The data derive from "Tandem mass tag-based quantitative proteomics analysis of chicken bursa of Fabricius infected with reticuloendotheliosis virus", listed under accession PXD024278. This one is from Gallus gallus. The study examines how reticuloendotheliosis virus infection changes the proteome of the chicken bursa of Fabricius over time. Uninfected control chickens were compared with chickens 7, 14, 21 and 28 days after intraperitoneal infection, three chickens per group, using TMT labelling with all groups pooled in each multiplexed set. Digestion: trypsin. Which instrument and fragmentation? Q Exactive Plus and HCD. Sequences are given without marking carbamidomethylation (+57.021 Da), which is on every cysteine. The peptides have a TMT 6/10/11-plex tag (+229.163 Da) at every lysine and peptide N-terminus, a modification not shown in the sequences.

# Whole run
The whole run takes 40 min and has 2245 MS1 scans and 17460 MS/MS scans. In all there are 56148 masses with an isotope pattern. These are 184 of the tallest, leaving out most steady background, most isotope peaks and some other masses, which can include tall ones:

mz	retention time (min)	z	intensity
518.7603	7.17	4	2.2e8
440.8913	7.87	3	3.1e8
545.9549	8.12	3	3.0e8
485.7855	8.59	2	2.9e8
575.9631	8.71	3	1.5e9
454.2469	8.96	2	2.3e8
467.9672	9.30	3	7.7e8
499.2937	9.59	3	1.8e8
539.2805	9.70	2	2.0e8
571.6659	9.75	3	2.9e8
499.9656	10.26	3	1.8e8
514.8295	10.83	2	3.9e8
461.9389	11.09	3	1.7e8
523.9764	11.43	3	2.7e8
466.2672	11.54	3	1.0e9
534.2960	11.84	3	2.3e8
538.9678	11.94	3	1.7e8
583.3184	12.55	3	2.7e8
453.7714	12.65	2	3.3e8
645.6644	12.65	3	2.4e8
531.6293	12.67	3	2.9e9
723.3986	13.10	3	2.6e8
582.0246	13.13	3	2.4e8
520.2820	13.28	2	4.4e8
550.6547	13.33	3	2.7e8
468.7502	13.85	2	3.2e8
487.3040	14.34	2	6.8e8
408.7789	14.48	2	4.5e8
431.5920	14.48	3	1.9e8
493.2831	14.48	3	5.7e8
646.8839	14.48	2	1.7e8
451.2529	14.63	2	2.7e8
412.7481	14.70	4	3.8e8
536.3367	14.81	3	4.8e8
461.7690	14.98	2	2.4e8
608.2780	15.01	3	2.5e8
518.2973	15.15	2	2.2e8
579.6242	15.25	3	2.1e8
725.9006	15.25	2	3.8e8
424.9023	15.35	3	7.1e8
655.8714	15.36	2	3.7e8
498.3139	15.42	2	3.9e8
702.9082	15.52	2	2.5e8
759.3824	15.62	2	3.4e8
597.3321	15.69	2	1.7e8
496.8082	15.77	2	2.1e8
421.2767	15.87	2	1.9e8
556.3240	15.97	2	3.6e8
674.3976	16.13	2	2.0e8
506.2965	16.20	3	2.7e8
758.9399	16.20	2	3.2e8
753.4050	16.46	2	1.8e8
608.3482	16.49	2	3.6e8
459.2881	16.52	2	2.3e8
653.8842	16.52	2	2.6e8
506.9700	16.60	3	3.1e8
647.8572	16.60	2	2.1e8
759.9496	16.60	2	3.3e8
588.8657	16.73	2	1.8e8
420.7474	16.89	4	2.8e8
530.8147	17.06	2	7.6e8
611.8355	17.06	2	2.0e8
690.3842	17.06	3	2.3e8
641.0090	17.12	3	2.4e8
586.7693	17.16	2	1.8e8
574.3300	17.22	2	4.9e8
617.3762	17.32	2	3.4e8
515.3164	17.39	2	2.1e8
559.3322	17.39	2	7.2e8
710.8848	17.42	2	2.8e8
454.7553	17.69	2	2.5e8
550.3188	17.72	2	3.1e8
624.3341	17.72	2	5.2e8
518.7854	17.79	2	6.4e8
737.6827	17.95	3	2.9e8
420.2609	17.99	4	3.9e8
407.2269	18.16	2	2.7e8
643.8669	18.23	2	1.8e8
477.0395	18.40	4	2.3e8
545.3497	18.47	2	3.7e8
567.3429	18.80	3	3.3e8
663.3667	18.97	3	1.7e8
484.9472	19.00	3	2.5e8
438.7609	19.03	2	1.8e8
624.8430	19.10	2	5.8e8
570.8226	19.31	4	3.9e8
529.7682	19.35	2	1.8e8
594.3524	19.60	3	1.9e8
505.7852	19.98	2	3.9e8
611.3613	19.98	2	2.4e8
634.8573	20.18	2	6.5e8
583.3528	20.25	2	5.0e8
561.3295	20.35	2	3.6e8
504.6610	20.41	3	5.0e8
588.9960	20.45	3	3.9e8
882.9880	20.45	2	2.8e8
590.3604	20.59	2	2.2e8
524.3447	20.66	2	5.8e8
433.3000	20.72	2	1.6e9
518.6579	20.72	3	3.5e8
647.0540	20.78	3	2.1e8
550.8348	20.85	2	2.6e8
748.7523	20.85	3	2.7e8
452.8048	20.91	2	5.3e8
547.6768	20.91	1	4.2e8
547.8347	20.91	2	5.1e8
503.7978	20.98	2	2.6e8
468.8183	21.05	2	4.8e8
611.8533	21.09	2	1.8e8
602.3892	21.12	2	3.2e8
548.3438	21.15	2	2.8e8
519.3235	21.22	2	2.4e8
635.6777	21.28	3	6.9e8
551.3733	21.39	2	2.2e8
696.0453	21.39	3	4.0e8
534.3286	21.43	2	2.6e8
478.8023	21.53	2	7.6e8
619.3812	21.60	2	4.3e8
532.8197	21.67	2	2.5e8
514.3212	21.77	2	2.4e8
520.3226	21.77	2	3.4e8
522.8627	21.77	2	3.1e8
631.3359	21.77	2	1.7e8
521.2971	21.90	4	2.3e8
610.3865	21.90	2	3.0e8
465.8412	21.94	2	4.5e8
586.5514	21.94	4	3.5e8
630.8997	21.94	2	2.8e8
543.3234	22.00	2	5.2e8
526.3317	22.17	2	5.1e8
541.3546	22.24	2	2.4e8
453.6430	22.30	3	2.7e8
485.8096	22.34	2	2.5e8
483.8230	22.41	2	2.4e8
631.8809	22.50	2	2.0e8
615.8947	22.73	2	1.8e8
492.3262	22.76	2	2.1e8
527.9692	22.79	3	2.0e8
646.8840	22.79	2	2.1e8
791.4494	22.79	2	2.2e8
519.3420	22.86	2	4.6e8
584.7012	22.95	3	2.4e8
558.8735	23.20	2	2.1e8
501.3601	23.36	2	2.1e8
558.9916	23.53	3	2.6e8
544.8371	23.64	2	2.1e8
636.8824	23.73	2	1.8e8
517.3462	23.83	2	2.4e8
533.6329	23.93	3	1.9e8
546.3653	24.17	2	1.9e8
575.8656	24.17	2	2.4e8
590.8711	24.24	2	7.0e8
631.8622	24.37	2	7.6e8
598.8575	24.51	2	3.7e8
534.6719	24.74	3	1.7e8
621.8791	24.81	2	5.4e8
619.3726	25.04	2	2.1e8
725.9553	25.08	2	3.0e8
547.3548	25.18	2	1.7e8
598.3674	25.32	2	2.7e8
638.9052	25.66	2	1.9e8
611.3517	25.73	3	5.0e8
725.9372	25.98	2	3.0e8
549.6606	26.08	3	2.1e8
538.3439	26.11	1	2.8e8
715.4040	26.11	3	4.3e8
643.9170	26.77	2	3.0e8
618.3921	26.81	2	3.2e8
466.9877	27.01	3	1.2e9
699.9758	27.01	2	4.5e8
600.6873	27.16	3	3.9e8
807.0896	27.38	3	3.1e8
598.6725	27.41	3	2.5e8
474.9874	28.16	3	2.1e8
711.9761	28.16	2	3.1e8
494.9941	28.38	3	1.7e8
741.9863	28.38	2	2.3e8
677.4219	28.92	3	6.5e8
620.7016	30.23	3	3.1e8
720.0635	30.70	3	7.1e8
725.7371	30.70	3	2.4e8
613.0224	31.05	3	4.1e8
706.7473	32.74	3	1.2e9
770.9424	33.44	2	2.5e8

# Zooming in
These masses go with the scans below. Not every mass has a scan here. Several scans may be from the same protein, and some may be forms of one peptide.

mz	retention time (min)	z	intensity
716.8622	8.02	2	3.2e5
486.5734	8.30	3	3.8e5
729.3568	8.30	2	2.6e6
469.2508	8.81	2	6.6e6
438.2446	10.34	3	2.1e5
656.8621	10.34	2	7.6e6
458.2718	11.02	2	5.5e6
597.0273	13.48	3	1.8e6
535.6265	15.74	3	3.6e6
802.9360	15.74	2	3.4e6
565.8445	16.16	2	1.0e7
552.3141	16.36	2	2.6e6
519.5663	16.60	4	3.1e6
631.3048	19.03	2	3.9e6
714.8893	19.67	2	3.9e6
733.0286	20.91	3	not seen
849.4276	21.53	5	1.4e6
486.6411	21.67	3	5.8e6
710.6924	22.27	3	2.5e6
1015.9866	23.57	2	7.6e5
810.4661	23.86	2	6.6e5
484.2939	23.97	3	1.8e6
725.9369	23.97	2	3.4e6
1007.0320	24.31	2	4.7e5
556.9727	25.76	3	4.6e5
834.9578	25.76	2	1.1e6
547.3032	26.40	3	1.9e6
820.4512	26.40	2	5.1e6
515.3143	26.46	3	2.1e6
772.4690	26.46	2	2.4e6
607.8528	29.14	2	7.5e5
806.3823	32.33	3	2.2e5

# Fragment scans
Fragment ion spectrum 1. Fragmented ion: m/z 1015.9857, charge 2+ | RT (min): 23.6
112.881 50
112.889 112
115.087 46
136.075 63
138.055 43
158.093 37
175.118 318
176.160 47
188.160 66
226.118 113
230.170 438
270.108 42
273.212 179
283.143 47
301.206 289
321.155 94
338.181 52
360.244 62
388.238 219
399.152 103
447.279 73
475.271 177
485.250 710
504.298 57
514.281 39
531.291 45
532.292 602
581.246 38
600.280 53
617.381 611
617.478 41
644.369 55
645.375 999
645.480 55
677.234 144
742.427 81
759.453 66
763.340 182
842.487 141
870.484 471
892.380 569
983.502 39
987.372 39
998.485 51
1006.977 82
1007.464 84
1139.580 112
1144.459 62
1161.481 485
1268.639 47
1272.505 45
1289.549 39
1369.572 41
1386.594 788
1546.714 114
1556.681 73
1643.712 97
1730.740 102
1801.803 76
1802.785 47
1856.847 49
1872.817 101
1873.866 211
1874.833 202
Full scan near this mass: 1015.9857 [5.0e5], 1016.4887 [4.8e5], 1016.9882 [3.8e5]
Proposed peptide: ASSGLPQPGDEYDFYR (firm, 99%)
Marked peaks: 175.118 (y1) | 338.181 (y2) | 485.250 (y3) | 600.280 (y4) | 763.340 (y5) | 892.380 (y6) | 1161.481 (y9) | 581.246 (y9^2) | 1289.549 (y10) | 1386.594 (y11) | 1556.681 (y13) | 1643.712 (y14) | 301.206 (b1) | 388.238 (b2) | 475.271 (b3) | 532.292 (b4) | 645.375 (b5) | 742.427 (b6) | 870.484 (b7) | 1139.580 (b10) | 1268.639 (b11) | 1546.714 (b13) | 1856.847 (b15) | 158.093 (y1-NH3) | 321.155 (y2-NH3) | 1144.459 (y9-NH3) | 1272.505 (y10-NH3) | 1369.572 (y11-NH3) | 514.281 (b4-H2O) | 273.212 (a1) | 360.244 (a2) | 447.279 (a3) | 504.298 (a4) | 617.381 (a5) | 842.487 (a7) | 1006.977 (precursor-H2O^2) | 1007.464 (precursor-NH3^2) | 226.118 (internal PQ) | 270.108 (internal PGD) | 399.152 (internal PGDE) | 136.075 (immonium Y) | 230.170 (tag ion)

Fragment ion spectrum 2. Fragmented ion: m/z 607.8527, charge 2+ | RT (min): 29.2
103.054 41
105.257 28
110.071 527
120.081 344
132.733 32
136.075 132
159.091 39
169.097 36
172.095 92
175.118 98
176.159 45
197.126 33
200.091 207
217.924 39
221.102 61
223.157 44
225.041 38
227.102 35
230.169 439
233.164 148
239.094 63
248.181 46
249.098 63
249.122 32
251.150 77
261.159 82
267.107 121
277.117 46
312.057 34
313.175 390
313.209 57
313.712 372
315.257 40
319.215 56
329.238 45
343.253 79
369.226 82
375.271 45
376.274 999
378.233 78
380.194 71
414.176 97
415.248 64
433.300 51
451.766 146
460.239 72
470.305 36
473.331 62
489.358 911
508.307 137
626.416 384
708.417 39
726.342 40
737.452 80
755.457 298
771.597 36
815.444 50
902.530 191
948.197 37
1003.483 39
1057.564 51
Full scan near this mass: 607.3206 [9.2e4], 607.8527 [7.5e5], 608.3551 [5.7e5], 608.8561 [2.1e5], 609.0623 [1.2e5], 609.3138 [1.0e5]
Proposed peptide: unidentified

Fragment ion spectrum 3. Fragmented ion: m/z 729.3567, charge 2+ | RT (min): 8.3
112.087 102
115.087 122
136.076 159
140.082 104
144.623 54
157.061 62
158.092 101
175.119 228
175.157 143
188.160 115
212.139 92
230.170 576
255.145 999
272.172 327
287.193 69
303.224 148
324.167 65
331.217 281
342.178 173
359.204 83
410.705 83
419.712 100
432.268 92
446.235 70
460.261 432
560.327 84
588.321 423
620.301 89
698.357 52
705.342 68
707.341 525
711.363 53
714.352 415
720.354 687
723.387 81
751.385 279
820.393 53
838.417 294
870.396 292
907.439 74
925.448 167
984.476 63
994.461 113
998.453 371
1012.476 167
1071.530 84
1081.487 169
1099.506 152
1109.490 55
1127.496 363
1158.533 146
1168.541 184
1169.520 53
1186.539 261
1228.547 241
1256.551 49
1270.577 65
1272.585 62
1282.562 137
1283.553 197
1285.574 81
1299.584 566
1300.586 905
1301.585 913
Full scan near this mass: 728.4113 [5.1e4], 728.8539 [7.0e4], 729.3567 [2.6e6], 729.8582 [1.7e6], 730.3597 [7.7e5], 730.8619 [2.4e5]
Proposed peptide: TEQYSSSSSPR (firm, 99%)
Marked peaks: 175.119 (y1) | 272.172 (y2) | 359.204 (y3) | 446.235 (y4) | 620.301 (y6) | 707.341 (y7) | 870.396 (y8) | 998.453 (y9) | 1127.496 (y10) | 331.217 (b1) | 460.261 (b2) | 588.321 (b3) | 751.385 (b4) | 838.417 (b5) | 925.448 (b6) | 1012.476 (b7) | 1099.506 (b8) | 1186.539 (b9) | 158.092 (y1-NH3) | 255.145 (y2-NH3) | 342.178 (y3-NH3) | 1109.490 (y10-H2O) | 907.439 (b6-H2O) | 994.461 (b7-H2O) | 1081.487 (b8-H2O) | 1168.541 (b9-H2O) | 1169.520 (b9-NH3) | 303.224 (a1) | 432.268 (a2) | 560.327 (a3) | 723.387 (a4) | 720.354 (precursor-H2O^2) | 112.087 (immonium R-NH3) | 136.076 (immonium Y) | 230.170 (tag ion)

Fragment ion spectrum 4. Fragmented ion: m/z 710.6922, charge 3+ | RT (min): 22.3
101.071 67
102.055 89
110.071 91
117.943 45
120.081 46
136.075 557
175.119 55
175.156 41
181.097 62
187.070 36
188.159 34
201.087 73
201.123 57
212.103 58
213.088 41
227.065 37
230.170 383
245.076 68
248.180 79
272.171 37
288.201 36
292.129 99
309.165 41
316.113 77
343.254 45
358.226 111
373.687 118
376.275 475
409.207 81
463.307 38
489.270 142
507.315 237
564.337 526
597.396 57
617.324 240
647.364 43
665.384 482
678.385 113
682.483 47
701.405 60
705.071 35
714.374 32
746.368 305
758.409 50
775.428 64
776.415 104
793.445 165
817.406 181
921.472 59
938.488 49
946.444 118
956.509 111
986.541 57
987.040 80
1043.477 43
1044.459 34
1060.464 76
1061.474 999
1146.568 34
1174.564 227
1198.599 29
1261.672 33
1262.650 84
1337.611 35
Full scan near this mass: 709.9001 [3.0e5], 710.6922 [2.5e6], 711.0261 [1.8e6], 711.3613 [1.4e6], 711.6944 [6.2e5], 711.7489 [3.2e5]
Proposed peptide: QMQEAEDIYQTGMK (firm, 99%)
Marked peaks: 376.275 (y1) | 507.315 (y2) | 564.337 (y3) | 665.384 (y4) | 793.445 (y5) | 956.509 (y6) | 358.226 (b1) | 489.270 (b2) | 617.324 (b3) | 746.368 (b4) | 817.406 (b5) | 946.444 (b6) | 1061.474 (b7) | 1174.564 (b8) | 1337.611 (b9) | 647.364 (y4-H2O) | 775.428 (y5-H2O) | 776.415 (y5-NH3) | 938.488 (y6-H2O) | 1043.477 (b7-H2O) | 1044.459 (b7-NH3) | 1146.568 (a8) | 201.087 (internal EA) | 227.065 (internal ED-H2O) | 245.076 (internal ED) | 292.129 (internal YQ) | 316.113 (internal AED) | 101.071 (immonium Q) | 102.055 (immonium E) | 136.075 (immonium Y) | 230.170 (tag ion)

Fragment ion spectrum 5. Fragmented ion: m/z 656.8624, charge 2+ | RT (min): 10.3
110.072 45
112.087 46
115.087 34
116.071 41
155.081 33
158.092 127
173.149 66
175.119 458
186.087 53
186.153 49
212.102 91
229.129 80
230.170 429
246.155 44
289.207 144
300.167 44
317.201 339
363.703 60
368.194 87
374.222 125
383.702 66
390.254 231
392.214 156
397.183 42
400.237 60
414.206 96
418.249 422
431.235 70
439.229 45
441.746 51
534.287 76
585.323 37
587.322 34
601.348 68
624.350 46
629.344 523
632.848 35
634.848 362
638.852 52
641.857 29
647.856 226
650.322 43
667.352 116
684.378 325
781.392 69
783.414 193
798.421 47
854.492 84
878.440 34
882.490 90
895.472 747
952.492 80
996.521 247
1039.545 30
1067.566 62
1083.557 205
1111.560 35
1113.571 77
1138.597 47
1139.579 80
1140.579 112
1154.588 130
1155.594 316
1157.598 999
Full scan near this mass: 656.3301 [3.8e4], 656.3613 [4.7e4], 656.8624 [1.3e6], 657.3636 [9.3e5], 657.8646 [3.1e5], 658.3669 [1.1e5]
Proposed peptide: STPNPGVNAAR (firm, 99%)
Marked peaks: 175.119 (y1) | 246.155 (y2) | 431.235 (y4) | 587.322 (y6) | 684.378 (y7) | 798.421 (y8) | 895.472 (y9) | 317.201 (b1) | 418.249 (b2) | 629.344 (b4) | 783.414 (b6) | 882.490 (b7) | 996.521 (b8) | 1067.566 (b9) | 1138.597 (b10) | 158.092 (y1-NH3) | 229.129 (y2-NH3) | 300.167 (y3-NH3) | 414.206 (y4-NH3) | 667.352 (y7-NH3) | 781.392 (y8-NH3) | 878.440 (y9-NH3) | 400.237 (b2-H2O) | 289.207 (a1) | 390.254 (a2) | 601.348 (a4) | 854.492 (a7) | 647.856 (precursor-H2O^2) | 155.081 (internal PG) | 186.087 (internal NA) | 212.102 (internal PN) | 368.194 (internal NPGV) | 439.229 (internal PGVNA) | 112.087 (immonium R-NH3) | 230.170 (tag ion)

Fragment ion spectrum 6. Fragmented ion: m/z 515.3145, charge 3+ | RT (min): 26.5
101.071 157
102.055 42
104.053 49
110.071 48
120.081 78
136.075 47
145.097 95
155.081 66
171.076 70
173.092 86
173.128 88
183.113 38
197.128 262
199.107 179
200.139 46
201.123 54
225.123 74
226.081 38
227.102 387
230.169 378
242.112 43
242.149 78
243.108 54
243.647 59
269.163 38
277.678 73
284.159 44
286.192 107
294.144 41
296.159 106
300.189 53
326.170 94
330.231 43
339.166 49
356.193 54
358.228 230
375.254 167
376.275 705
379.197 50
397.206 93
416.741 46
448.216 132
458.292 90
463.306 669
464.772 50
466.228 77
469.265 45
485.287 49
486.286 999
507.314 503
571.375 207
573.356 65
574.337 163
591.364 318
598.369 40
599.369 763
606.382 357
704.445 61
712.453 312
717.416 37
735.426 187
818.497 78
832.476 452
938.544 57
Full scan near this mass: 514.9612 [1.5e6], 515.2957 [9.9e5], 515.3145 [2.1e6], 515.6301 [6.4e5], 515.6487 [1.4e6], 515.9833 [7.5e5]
Proposed peptide: QQILPEVMK (firm, 99%)
Marked peaks: 376.275 (y1) | 507.314 (y2) | 606.382 (y3) | 735.426 (y4) | 832.476 (y5) | 416.741 (y5^2) | 358.228 (b1) | 486.286 (b2) | 599.369 (b3) | 712.453 (b4) | 938.544 (b6) | 717.416 (y4-H2O) | 464.772 (y6-NH3^2) | 330.231 (a1) | 458.292 (a2) | 571.375 (a3) | 199.107 (internal PE-CO) | 227.102 (internal PE) | 242.149 (internal QI) | 326.170 (internal PEV) | 101.071 (immonium Q) | 102.055 (immonium E) | 104.053 (immonium M) | 230.169 (tag ion)

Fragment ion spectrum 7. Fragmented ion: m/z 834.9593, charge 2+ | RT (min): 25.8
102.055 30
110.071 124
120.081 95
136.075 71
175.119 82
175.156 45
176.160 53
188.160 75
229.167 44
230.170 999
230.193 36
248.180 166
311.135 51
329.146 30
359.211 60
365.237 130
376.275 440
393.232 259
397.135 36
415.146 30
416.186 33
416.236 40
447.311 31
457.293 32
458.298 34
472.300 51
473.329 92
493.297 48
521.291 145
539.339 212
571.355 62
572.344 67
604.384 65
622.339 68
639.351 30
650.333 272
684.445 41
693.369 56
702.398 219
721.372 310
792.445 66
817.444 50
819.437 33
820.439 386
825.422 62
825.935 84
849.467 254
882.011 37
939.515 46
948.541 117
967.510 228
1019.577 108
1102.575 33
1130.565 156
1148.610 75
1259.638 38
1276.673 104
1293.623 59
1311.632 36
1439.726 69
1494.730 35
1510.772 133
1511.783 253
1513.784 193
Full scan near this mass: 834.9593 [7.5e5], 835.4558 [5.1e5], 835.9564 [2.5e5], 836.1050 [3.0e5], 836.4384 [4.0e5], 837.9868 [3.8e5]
Proposed peptide: YQEAVFYYK (firm, 99%)
Marked peaks: 376.275 (y1) | 539.339 (y2) | 702.398 (y3) | 849.467 (y4) | 948.541 (y5) | 1019.577 (y6) | 1148.610 (y7) | 1276.673 (y8) | 393.232 (b1) | 521.291 (b2) | 650.333 (b3) | 721.372 (b4) | 820.439 (b5) | 967.510 (b6) | 1130.565 (b7) | 1293.623 (b8) | 1259.638 (y8-NH3) | 365.237 (a1) | 493.297 (a2) | 622.339 (a3) | 792.445 (a5) | 939.515 (a6) | 1102.575 (a7) | 825.935 (precursor-H2O^2) | 311.135 (internal QEA-H2O) | 329.146 (internal QEA) | 102.055 (immonium E) | 120.081 (immonium F) | 136.075 (immonium Y) | 230.170 (tag ion)

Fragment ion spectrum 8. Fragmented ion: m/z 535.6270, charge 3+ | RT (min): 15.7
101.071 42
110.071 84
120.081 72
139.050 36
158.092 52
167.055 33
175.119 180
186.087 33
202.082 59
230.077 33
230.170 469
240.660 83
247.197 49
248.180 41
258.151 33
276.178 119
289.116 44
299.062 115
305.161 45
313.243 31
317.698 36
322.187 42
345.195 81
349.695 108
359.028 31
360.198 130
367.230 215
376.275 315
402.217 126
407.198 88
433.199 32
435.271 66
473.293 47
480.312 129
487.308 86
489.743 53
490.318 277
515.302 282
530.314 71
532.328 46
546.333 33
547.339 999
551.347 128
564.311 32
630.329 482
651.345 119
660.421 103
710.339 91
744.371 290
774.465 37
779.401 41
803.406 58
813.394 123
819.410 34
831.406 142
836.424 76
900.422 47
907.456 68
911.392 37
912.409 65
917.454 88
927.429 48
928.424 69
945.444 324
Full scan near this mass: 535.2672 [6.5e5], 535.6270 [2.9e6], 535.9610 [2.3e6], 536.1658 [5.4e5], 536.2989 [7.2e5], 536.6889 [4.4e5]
Proposed peptide: DGLDNSNIGNK (firm, 99%)
Marked peaks: 376.275 (y1) | 490.318 (y2) | 547.339 (y3) | 660.421 (y4) | 774.465 (y5) | 345.195 (b1) | 402.217 (b2) | 515.302 (b3) | 630.329 (b4) | 744.371 (b5) | 831.406 (b6) | 945.444 (b7) | 473.293 (y2-NH3) | 530.314 (y3-NH3) | 813.394 (b6-H2O) | 927.429 (b7-H2O) | 928.424 (b7-NH3) | 487.308 (a3) | 803.406 (a6) | 917.454 (a7) | 202.082 (internal NS) | 230.077 (internal DN) | 230.170 (tag ion)

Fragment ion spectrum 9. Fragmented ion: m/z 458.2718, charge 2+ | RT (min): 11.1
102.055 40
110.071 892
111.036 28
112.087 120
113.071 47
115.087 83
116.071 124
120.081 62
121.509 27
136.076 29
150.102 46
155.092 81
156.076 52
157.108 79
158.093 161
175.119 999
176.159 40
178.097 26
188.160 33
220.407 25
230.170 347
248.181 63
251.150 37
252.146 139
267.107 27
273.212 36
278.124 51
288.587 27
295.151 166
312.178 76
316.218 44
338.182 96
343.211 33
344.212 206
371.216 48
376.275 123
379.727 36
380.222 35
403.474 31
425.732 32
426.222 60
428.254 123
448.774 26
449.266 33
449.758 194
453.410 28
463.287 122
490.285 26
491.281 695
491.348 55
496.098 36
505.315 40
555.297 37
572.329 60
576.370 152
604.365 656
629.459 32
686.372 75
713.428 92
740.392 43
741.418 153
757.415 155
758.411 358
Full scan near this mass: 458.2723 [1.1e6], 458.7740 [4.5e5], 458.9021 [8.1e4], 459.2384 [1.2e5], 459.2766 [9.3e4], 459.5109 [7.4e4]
Proposed peptide: none found

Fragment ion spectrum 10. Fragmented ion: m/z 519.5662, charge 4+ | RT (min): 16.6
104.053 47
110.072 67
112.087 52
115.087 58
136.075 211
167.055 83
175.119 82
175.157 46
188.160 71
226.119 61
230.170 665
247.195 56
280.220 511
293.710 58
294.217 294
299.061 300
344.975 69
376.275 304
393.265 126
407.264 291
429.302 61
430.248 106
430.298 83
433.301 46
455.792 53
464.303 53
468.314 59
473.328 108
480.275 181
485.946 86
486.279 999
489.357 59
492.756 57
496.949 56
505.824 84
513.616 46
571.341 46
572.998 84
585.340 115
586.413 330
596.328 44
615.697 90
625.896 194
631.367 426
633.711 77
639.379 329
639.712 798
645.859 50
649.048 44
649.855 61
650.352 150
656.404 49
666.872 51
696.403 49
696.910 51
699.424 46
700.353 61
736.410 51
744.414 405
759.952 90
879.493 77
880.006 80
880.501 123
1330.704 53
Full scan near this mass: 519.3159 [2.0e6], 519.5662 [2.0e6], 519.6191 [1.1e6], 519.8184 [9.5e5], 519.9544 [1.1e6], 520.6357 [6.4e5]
Proposed peptide: KPEPQMYRPIK picked at isotope +1 (firm, 99%)
Marked peaks: 376.275 (y1) | 489.357 (y2) | 586.413 (y3) | 293.710 (y3^2) | 631.367 (y8^2) | 744.414 (y10^2) | 294.217 (b1^2) | 407.264 (b3^2) | 455.792 (b4^2) | 585.340 (b6^2) | 666.872 (b7^2) | 496.949 (b8^3) | 736.410 (b8-NH3^2) | 104.053 (immonium M) | 112.087 (immonium R-NH3) | 136.075 (immonium Y) | 230.170 (tag ion)

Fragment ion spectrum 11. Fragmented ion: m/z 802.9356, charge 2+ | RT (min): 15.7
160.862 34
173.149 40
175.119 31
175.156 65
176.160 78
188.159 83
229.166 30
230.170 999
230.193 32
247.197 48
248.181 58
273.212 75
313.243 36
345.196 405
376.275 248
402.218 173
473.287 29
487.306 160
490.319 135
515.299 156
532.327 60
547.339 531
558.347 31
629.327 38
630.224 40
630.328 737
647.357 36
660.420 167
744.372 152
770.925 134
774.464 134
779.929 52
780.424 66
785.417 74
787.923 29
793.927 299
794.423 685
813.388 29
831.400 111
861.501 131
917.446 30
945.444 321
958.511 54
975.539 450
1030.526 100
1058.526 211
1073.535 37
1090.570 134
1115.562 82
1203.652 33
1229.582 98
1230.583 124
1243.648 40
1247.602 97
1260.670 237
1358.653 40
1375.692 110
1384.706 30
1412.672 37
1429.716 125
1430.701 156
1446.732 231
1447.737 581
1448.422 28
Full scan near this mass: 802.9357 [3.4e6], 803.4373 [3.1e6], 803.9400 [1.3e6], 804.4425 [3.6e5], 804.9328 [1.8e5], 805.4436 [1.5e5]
The same neutral mass as scan 8, in a different charge state and at about the same time. The peaks in common include scan 8's b5, b6, b7, y1, y2, y3, y4 and y5.
Proposed peptide: DGLDNSNIGNK (firm, 99%)
Marked peaks: 376.275 (y1) | 490.319 (y2) | 547.339 (y3) | 660.420 (y4) | 774.464 (y5) | 861.501 (y6) | 975.539 (y7) | 1090.570 (y8) | 1203.652 (y9) | 1260.670 (y10) | 345.196 (b1) | 402.218 (b2) | 515.299 (b3) | 630.328 (b4) | 744.372 (b5) | 831.400 (b6) | 945.444 (b7) | 1058.526 (b8) | 1115.562 (b9) | 1229.582 (b10) | 473.287 (y2-NH3) | 958.511 (y7-NH3) | 1073.535 (y8-NH3) | 1243.648 (y10-NH3) | 813.388 (b6-H2O) | 487.306 (a3) | 917.446 (a7) | 793.927 (precursor-H2O^2) | 794.423 (precursor-NH3^2) | 230.170 (tag ion) | 1230.583 (b10 M+1)

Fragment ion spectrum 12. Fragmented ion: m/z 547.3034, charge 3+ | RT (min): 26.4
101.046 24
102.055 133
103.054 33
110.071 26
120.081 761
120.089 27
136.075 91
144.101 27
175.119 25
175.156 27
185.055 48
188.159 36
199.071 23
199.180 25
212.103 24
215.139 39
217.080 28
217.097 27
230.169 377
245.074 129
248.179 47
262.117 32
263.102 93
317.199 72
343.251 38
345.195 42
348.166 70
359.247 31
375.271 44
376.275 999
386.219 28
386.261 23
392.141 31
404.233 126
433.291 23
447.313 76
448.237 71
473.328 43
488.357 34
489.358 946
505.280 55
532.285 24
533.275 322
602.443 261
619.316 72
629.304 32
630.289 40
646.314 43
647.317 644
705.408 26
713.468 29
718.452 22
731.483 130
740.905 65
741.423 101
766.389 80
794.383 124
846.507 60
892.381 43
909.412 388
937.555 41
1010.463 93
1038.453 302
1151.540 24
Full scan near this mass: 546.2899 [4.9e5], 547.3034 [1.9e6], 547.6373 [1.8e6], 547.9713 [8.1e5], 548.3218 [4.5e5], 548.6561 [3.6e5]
Proposed peptide: SSENFDELLK (firm, 99%)
Marked peaks: 376.275 (y1) | 489.358 (y2) | 602.443 (y3) | 731.483 (y4) | 846.507 (y5) | 317.199 (b1) | 404.233 (b2) | 533.275 (b3) | 647.317 (b4) | 794.383 (b5) | 909.412 (b6) | 1038.453 (b7) | 1151.540 (b8) | 359.247 (y1-NH3) | 713.468 (y4-H2O) | 386.219 (b2-H2O) | 629.304 (b4-H2O) | 630.289 (b4-NH3) | 892.381 (b6-NH3) | 505.280 (a3) | 766.389 (a5) | 1010.463 (a7) | 199.071 (internal SE-H2O) | 217.080 (internal SE) | 245.074 (internal DE) | 262.117 (internal NF) | 263.102 (internal FD) | 392.141 (internal FDE) | 102.055 (immonium E) | 120.081 (immonium F) | 230.169 (tag ion)

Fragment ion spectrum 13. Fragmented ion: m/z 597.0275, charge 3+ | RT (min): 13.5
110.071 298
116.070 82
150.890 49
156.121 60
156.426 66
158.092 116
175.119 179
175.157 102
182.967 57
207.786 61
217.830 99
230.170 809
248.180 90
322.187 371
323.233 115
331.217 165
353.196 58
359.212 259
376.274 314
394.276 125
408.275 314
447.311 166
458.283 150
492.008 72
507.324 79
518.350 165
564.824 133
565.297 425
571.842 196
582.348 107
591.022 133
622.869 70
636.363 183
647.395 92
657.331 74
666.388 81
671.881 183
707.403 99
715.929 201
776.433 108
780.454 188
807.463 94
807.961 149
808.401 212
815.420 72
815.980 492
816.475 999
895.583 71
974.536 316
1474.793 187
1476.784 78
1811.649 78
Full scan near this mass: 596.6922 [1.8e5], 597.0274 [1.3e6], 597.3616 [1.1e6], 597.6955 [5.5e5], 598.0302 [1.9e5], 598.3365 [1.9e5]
Proposed peptide: EVKPTEEAAK (firm, 99%)
Marked peaks: 376.274 (y1) | 447.311 (y2) | 518.350 (y3) | 647.395 (y4) | 776.433 (y5) | 974.536 (y7) | 666.388 (y8^2) | 715.929 (y9^2) | 359.212 (b1) | 458.283 (b2) | 408.275 (b3^2) | 507.324 (b5^2) | 571.842 (b6^2) | 636.363 (b7^2) | 671.881 (b8^2) | 707.403 (b9^2) | 331.217 (a1) | 591.022 (precursor-H2O^3) | 230.170 (tag ion)

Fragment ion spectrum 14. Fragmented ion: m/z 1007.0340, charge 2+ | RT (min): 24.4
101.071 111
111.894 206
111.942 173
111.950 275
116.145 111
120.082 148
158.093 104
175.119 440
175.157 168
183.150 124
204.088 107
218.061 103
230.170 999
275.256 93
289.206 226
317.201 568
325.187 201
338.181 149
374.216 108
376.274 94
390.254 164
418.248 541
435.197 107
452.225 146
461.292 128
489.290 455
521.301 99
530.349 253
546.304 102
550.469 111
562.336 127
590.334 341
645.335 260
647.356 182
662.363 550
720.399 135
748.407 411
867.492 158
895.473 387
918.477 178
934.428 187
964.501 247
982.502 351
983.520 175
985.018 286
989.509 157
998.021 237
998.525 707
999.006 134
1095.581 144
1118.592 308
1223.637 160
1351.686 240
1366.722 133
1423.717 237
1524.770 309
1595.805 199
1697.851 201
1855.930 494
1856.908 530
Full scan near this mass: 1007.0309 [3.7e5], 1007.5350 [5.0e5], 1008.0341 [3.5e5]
Proposed peptide: STATGTFSLQQPLNYR (firm, 99%)
Marked peaks: 175.119 (y1) | 338.181 (y2) | 452.225 (y3) | 662.363 (y5) | 918.477 (y7) | 1118.592 (y9) | 1366.722 (y11) | 1423.717 (y12) | 1524.770 (y13) | 1595.805 (y14) | 317.201 (b1) | 418.248 (b2) | 489.290 (b3) | 590.334 (b4) | 647.356 (b5) | 748.407 (b6) | 895.473 (b7) | 982.502 (b8) | 1095.581 (b9) | 1223.637 (b10) | 1351.686 (b11) | 158.093 (y1-NH3) | 435.197 (y3-NH3) | 645.335 (y5-NH3) | 964.501 (b8-H2O) | 289.206 (a1) | 390.254 (a2) | 461.292 (a3) | 562.336 (a4) | 998.021 (precursor-H2O^2) | 998.525 (precursor-NH3^2) | 325.187 (internal PLN) | 101.071 (immonium Q) | 120.082 (immonium F) | 230.170 (tag ion)

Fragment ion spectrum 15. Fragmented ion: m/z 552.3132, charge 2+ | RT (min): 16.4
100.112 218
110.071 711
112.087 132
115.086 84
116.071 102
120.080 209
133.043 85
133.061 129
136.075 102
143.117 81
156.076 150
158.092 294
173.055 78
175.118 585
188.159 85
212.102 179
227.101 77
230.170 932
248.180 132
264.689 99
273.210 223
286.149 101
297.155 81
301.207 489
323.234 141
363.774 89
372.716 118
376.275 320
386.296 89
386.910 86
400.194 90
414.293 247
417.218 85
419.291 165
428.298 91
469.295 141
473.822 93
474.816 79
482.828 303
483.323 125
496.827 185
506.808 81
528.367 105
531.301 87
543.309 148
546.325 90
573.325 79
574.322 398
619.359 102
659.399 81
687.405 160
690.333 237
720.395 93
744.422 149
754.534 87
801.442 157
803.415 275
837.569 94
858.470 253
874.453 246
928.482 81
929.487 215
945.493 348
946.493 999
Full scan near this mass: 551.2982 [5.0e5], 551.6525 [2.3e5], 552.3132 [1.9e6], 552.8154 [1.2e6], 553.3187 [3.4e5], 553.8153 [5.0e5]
Proposed peptide: AICLGGGAR (firm, 99%)
Marked peaks: 175.118 (y1) | 417.218 (y5) | 690.333 (y7) | 803.415 (y8) | 301.207 (b1) | 414.293 (b2) | 574.322 (b3) | 687.405 (b4) | 744.422 (b5) | 801.442 (b6) | 858.470 (b7) | 158.092 (y1-NH3) | 286.149 (y3-NH3) | 400.194 (y5-NH3) | 273.210 (a1) | 386.296 (a2) | 546.325 (a3) | 543.309 (precursor-H2O^2) | 112.087 (immonium R-NH3) | 133.043 (immonium C(cam)) | 230.170 (tag ion)

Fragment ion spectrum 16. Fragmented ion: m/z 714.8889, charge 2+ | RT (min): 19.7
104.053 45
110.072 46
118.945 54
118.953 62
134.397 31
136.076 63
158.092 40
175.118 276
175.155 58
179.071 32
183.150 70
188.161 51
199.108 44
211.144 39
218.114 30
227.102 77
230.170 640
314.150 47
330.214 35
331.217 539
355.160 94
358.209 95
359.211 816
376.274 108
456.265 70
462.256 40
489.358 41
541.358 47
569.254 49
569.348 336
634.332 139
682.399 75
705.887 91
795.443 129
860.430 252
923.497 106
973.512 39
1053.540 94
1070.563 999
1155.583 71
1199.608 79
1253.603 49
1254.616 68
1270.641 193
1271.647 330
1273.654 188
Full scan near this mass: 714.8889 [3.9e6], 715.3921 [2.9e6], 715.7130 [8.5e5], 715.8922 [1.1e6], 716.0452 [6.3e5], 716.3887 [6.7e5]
Proposed peptide: EPLPEQMTVR (firm, 99%)
Marked peaks: 175.118 (y1) | 634.332 (y5) | 860.430 (y7) | 973.512 (y8) | 1070.563 (y9) | 359.211 (b1) | 456.265 (b2) | 569.348 (b3) | 795.443 (b5) | 923.497 (b6) | 1155.583 (b8) | 158.092 (y1-NH3) | 358.209 (y3-NH3) | 1053.540 (y9-NH3) | 331.217 (a1) | 541.358 (a3) | 705.887 (precursor-H2O^2) | 183.150 (internal PL-CO) | 199.108 (internal PE-CO) | 211.144 (internal PL) | 227.102 (internal PE) | 355.160 (internal PEQ) | 104.053 (immonium M) | 230.170 (tag ion)

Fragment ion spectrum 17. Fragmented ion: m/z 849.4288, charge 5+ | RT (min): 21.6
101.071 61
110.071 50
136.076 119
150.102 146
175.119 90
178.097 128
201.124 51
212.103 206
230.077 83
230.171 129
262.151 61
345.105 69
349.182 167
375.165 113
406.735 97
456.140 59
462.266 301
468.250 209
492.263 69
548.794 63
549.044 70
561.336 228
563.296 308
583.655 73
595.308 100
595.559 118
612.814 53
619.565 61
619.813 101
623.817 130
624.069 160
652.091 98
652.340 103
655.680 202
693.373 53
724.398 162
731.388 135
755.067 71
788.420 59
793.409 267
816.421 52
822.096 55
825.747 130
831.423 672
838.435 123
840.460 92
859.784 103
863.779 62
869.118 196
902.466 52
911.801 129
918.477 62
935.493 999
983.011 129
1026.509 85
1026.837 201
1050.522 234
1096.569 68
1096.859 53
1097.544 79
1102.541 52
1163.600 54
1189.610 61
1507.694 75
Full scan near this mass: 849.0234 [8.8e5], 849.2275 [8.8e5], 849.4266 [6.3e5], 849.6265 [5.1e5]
Proposed peptide: no confident match

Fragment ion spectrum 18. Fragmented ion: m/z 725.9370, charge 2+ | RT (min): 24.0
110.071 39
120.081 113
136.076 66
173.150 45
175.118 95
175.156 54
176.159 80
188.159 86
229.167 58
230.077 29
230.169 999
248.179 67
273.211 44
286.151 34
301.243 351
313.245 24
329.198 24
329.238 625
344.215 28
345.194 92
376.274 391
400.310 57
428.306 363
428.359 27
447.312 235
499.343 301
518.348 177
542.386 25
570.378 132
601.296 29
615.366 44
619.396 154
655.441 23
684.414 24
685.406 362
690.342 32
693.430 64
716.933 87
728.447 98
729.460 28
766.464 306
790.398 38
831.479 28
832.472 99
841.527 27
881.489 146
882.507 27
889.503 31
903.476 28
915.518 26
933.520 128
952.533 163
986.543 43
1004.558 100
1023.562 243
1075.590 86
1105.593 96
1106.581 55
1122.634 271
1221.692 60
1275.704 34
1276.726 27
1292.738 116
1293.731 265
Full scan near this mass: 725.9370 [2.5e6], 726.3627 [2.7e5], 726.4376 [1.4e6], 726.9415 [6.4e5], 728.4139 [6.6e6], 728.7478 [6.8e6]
Proposed peptide: VVAADFTAAK (firm, 99%)
Marked peaks: 376.274 (y1) | 447.312 (y2) | 518.348 (y3) | 619.396 (y4) | 766.464 (y5) | 881.489 (y6) | 952.533 (y7) | 1023.562 (y8) | 1122.634 (y9) | 329.238 (b1) | 428.306 (b2) | 499.343 (b3) | 570.378 (b4) | 685.406 (b5) | 832.472 (b6) | 933.520 (b7) | 1004.558 (b8) | 1075.590 (b9) | 915.518 (b7-H2O) | 986.543 (b8-H2O) | 301.243 (a1) | 400.310 (a2) | 542.386 (a4) | 716.933 (precursor-H2O^2) | 120.081 (immonium F) | 230.169 (tag ion)

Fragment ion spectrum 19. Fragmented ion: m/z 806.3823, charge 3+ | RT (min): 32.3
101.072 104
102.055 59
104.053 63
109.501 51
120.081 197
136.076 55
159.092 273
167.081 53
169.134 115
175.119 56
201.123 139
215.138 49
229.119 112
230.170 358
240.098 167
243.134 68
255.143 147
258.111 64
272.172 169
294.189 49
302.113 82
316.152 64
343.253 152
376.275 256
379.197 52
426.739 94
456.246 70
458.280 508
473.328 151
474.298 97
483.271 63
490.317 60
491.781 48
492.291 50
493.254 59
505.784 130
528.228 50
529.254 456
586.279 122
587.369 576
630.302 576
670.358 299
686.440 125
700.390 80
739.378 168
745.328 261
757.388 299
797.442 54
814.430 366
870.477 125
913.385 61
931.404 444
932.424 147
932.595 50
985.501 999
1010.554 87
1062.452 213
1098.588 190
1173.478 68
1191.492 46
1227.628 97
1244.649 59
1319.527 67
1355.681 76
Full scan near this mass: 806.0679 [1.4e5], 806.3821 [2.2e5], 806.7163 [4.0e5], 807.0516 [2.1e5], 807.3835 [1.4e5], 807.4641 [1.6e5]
Proposed peptide: LDPDSLDIEQMWDTPCPR (firm, 99%)
Marked peaks: 175.119 (y1) | 272.172 (y2) | 529.254 (y4) | 630.302 (y5) | 745.328 (y6) | 931.404 (y7) | 1062.452 (y8) | 343.253 (b1) | 458.280 (b2) | 670.358 (b4) | 757.388 (b5) | 870.477 (b6) | 985.501 (b7) | 1098.588 (b8) | 1227.628 (b9) | 1355.681 (b10) | 255.143 (y2-NH3) | 913.385 (y7-H2O) | 1173.478 (y9-NH3) | 739.378 (b5-H2O) | 201.123 (internal SL) | 215.138 (internal IE-CO) | 229.119 (internal LD) | 243.134 (internal IE) | 302.113 (internal WD) | 316.152 (internal DSL) | 528.228 (internal PDSLD) | 101.072 (immonium Q) | 102.055 (immonium E) | 104.053 (immonium M) | 159.092 (immonium W) | 230.170 (tag ion)

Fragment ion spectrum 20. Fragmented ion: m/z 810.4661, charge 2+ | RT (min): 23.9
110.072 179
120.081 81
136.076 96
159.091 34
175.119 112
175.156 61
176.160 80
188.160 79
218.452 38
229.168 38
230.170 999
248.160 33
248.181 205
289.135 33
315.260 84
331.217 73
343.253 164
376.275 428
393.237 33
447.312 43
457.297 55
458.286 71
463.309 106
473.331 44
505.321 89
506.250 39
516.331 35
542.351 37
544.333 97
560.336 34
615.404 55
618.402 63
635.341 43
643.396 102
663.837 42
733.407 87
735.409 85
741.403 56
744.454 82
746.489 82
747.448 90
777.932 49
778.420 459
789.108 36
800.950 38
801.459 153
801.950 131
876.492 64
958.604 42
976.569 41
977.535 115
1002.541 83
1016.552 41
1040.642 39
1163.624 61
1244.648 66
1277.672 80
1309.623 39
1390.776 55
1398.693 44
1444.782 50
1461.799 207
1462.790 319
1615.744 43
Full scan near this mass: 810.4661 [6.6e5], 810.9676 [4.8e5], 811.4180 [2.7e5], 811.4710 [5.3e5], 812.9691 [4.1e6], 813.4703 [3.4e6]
Proposed peptide: LNSVTEEIEK (firm, 99%)
Marked peaks: 376.275 (y1) | 505.321 (y2) | 618.402 (y3) | 747.448 (y4) | 876.492 (y5) | 977.535 (y6) | 1163.624 (y8) | 1277.672 (y9) | 343.253 (b1) | 457.297 (b2) | 544.333 (b3) | 643.396 (b4) | 744.454 (b5) | 1002.541 (b7) | 1244.648 (b9) | 315.260 (a1) | 516.331 (a3) | 615.404 (a4) | 801.459 (precursor-H2O^2) | 801.950 (precursor-NH3^2) | 230.170 (tag ion)

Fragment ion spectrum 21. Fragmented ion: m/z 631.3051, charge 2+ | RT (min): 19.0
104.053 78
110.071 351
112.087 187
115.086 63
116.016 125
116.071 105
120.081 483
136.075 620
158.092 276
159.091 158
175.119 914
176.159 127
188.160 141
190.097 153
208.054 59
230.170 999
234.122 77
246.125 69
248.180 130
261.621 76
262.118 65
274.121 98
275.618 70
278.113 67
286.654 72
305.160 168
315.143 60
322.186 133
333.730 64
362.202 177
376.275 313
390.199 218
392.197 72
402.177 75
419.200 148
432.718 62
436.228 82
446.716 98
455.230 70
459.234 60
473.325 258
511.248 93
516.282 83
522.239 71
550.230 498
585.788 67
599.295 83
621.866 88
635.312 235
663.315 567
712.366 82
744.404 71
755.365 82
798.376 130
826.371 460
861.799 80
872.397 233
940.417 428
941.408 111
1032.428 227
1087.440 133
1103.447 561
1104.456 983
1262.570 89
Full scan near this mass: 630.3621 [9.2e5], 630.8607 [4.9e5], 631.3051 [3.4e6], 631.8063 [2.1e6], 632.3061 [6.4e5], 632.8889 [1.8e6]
Proposed peptide: CCLYNFR (firm, 99%)
Marked peaks: 175.119 (y1) | 322.186 (y2) | 436.228 (y3) | 599.295 (y4) | 712.366 (y5) | 872.397 (y6) | 390.199 (b1) | 550.230 (b2) | 663.315 (b3) | 826.371 (b4) | 940.417 (b5) | 158.092 (y1-NH3) | 305.160 (y2-NH3) | 419.200 (y3-NH3) | 362.202 (a1) | 522.239 (a2) | 635.312 (a3) | 798.376 (a4) | 234.122 (internal NF-CO) | 246.125 (internal CL-CO) | 262.118 (internal NF) | 274.121 (internal CL) | 278.113 (internal YN) | 112.087 (immonium R-NH3) | 120.081 (immonium F) | 136.075 (immonium Y) | 230.170 (tag ion)

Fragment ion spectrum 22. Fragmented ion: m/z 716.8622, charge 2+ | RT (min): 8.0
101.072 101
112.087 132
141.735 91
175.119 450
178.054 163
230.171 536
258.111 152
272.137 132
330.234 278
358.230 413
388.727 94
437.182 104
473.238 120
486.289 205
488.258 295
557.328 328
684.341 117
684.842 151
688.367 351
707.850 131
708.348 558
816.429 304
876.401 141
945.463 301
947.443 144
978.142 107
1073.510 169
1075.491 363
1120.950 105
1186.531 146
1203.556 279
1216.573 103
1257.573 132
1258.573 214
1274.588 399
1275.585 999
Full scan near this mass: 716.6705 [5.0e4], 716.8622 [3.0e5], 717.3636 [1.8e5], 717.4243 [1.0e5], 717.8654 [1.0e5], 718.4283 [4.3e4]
Proposed peptide: QQAMQEQANR (firm, 99%)
Marked peaks: 175.119 (y1) | 488.258 (y4) | 876.401 (y7) | 947.443 (y8) | 1075.491 (y9) | 358.230 (b1) | 486.289 (b2) | 557.328 (b3) | 688.367 (b4) | 816.429 (b5) | 945.463 (b6) | 272.137 (y2-NH3) | 330.234 (a1) | 707.850 (precursor-H2O^2) | 708.348 (precursor-NH3^2) | 258.111 (internal QE) | 101.072 (immonium Q) | 112.087 (immonium R-NH3) | 230.171 (tag ion)

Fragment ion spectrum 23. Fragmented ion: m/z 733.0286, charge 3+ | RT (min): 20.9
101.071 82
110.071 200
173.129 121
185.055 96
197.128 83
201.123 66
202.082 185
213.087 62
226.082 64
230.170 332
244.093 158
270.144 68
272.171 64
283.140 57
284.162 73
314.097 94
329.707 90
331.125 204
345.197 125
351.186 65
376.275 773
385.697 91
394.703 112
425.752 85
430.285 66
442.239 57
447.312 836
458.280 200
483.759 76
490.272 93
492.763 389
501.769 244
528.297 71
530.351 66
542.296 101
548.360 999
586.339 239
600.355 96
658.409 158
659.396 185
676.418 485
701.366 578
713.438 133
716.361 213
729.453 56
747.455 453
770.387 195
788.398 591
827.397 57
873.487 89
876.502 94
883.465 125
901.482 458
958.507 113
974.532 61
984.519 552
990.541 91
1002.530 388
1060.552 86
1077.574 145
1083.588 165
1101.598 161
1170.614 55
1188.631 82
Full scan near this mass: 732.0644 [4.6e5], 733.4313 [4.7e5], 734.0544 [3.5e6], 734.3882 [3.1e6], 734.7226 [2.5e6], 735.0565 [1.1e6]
Proposed peptide: no peptide assigned

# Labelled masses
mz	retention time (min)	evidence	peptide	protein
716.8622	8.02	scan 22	QQAMQEQANR	EXOSC10
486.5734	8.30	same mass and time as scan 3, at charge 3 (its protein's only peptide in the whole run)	TEQYSSSSSPR	EEF2K (rests on one peptide)
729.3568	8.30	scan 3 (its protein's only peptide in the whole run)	TEQYSSSSSPR	EEF2K (rests on one peptide)
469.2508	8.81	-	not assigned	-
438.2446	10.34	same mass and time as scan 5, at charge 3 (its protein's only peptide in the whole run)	STPNPGVNAAR	SERPINF1 (rests on one peptide)
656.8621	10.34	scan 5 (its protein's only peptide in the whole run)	STPNPGVNAAR	SERPINF1 (rests on one peptide)
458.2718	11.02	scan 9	not assigned	-
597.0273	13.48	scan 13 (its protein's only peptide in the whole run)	EVKPTEEAAK	CAMSAP2 (rests on one peptide)
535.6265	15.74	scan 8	DGLDNSNIGNK	RBM10
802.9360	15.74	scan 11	DGLDNSNIGNK	RBM10
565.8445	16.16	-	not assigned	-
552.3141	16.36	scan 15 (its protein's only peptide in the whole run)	AICLGGGAR	HMGCR (rests on one peptide)
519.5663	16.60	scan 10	KPEPQMYRPIK picked at isotope +1	EXOSC10
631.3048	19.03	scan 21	CCLYNFR	RBM10
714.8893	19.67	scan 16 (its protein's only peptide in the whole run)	EPLPEQMTVR	MEAK7 (rests on one peptide)
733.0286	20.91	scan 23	not assigned	-
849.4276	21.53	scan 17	not assigned	-
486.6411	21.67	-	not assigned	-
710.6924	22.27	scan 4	QMQEAEDIYQTGMK	SEL1L
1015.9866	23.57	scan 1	ASSGLPQPGDEYDFYR	EXOSC10
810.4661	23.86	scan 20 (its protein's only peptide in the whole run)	LNSVTEEIEK	CENPE (rests on one peptide)
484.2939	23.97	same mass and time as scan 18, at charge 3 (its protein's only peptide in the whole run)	VVAADFTAAK	LUZP1 (rests on one peptide)
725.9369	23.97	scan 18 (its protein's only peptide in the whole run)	VVAADFTAAK	LUZP1 (rests on one peptide)
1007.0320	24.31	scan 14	STATGTFSLQQPLNYR	ALDH9A1
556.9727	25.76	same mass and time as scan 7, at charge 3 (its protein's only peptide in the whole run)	YQEAVFYYK	CAPN7 (rests on one peptide)
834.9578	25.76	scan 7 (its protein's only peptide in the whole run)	YQEAVFYYK	CAPN7 (rests on one peptide)
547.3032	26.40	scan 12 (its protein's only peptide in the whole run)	SSENFDELLK	CRABP1 (rests on one peptide)
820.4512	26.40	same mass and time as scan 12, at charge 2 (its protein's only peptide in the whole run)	SSENFDELLK	CRABP1 (rests on one peptide)
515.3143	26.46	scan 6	QQILPEVMK	RBM10
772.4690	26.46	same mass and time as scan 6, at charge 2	QQILPEVMK	RBM10
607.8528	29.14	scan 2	not assigned	-
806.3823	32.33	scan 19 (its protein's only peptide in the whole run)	LDPDSLDIEQMWDTPCPR	OLFML3 (rests on one peptide)

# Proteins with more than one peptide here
- Scans 1, 10 and 22: 3 peptides of Exosome complex component 10 (EXOSC10, A0A8V0ZSG2). These scans cover residues 7-22, 231-241 and 734-743 of its 849 residues.
- Scans 6, 8, 11 and 21: 3 peptides of RNA binding motif protein 10 (RBM10, A0A1D5PQ66). These scans cover residues 288-294, 692-700 and 835-845 of its 911 residues.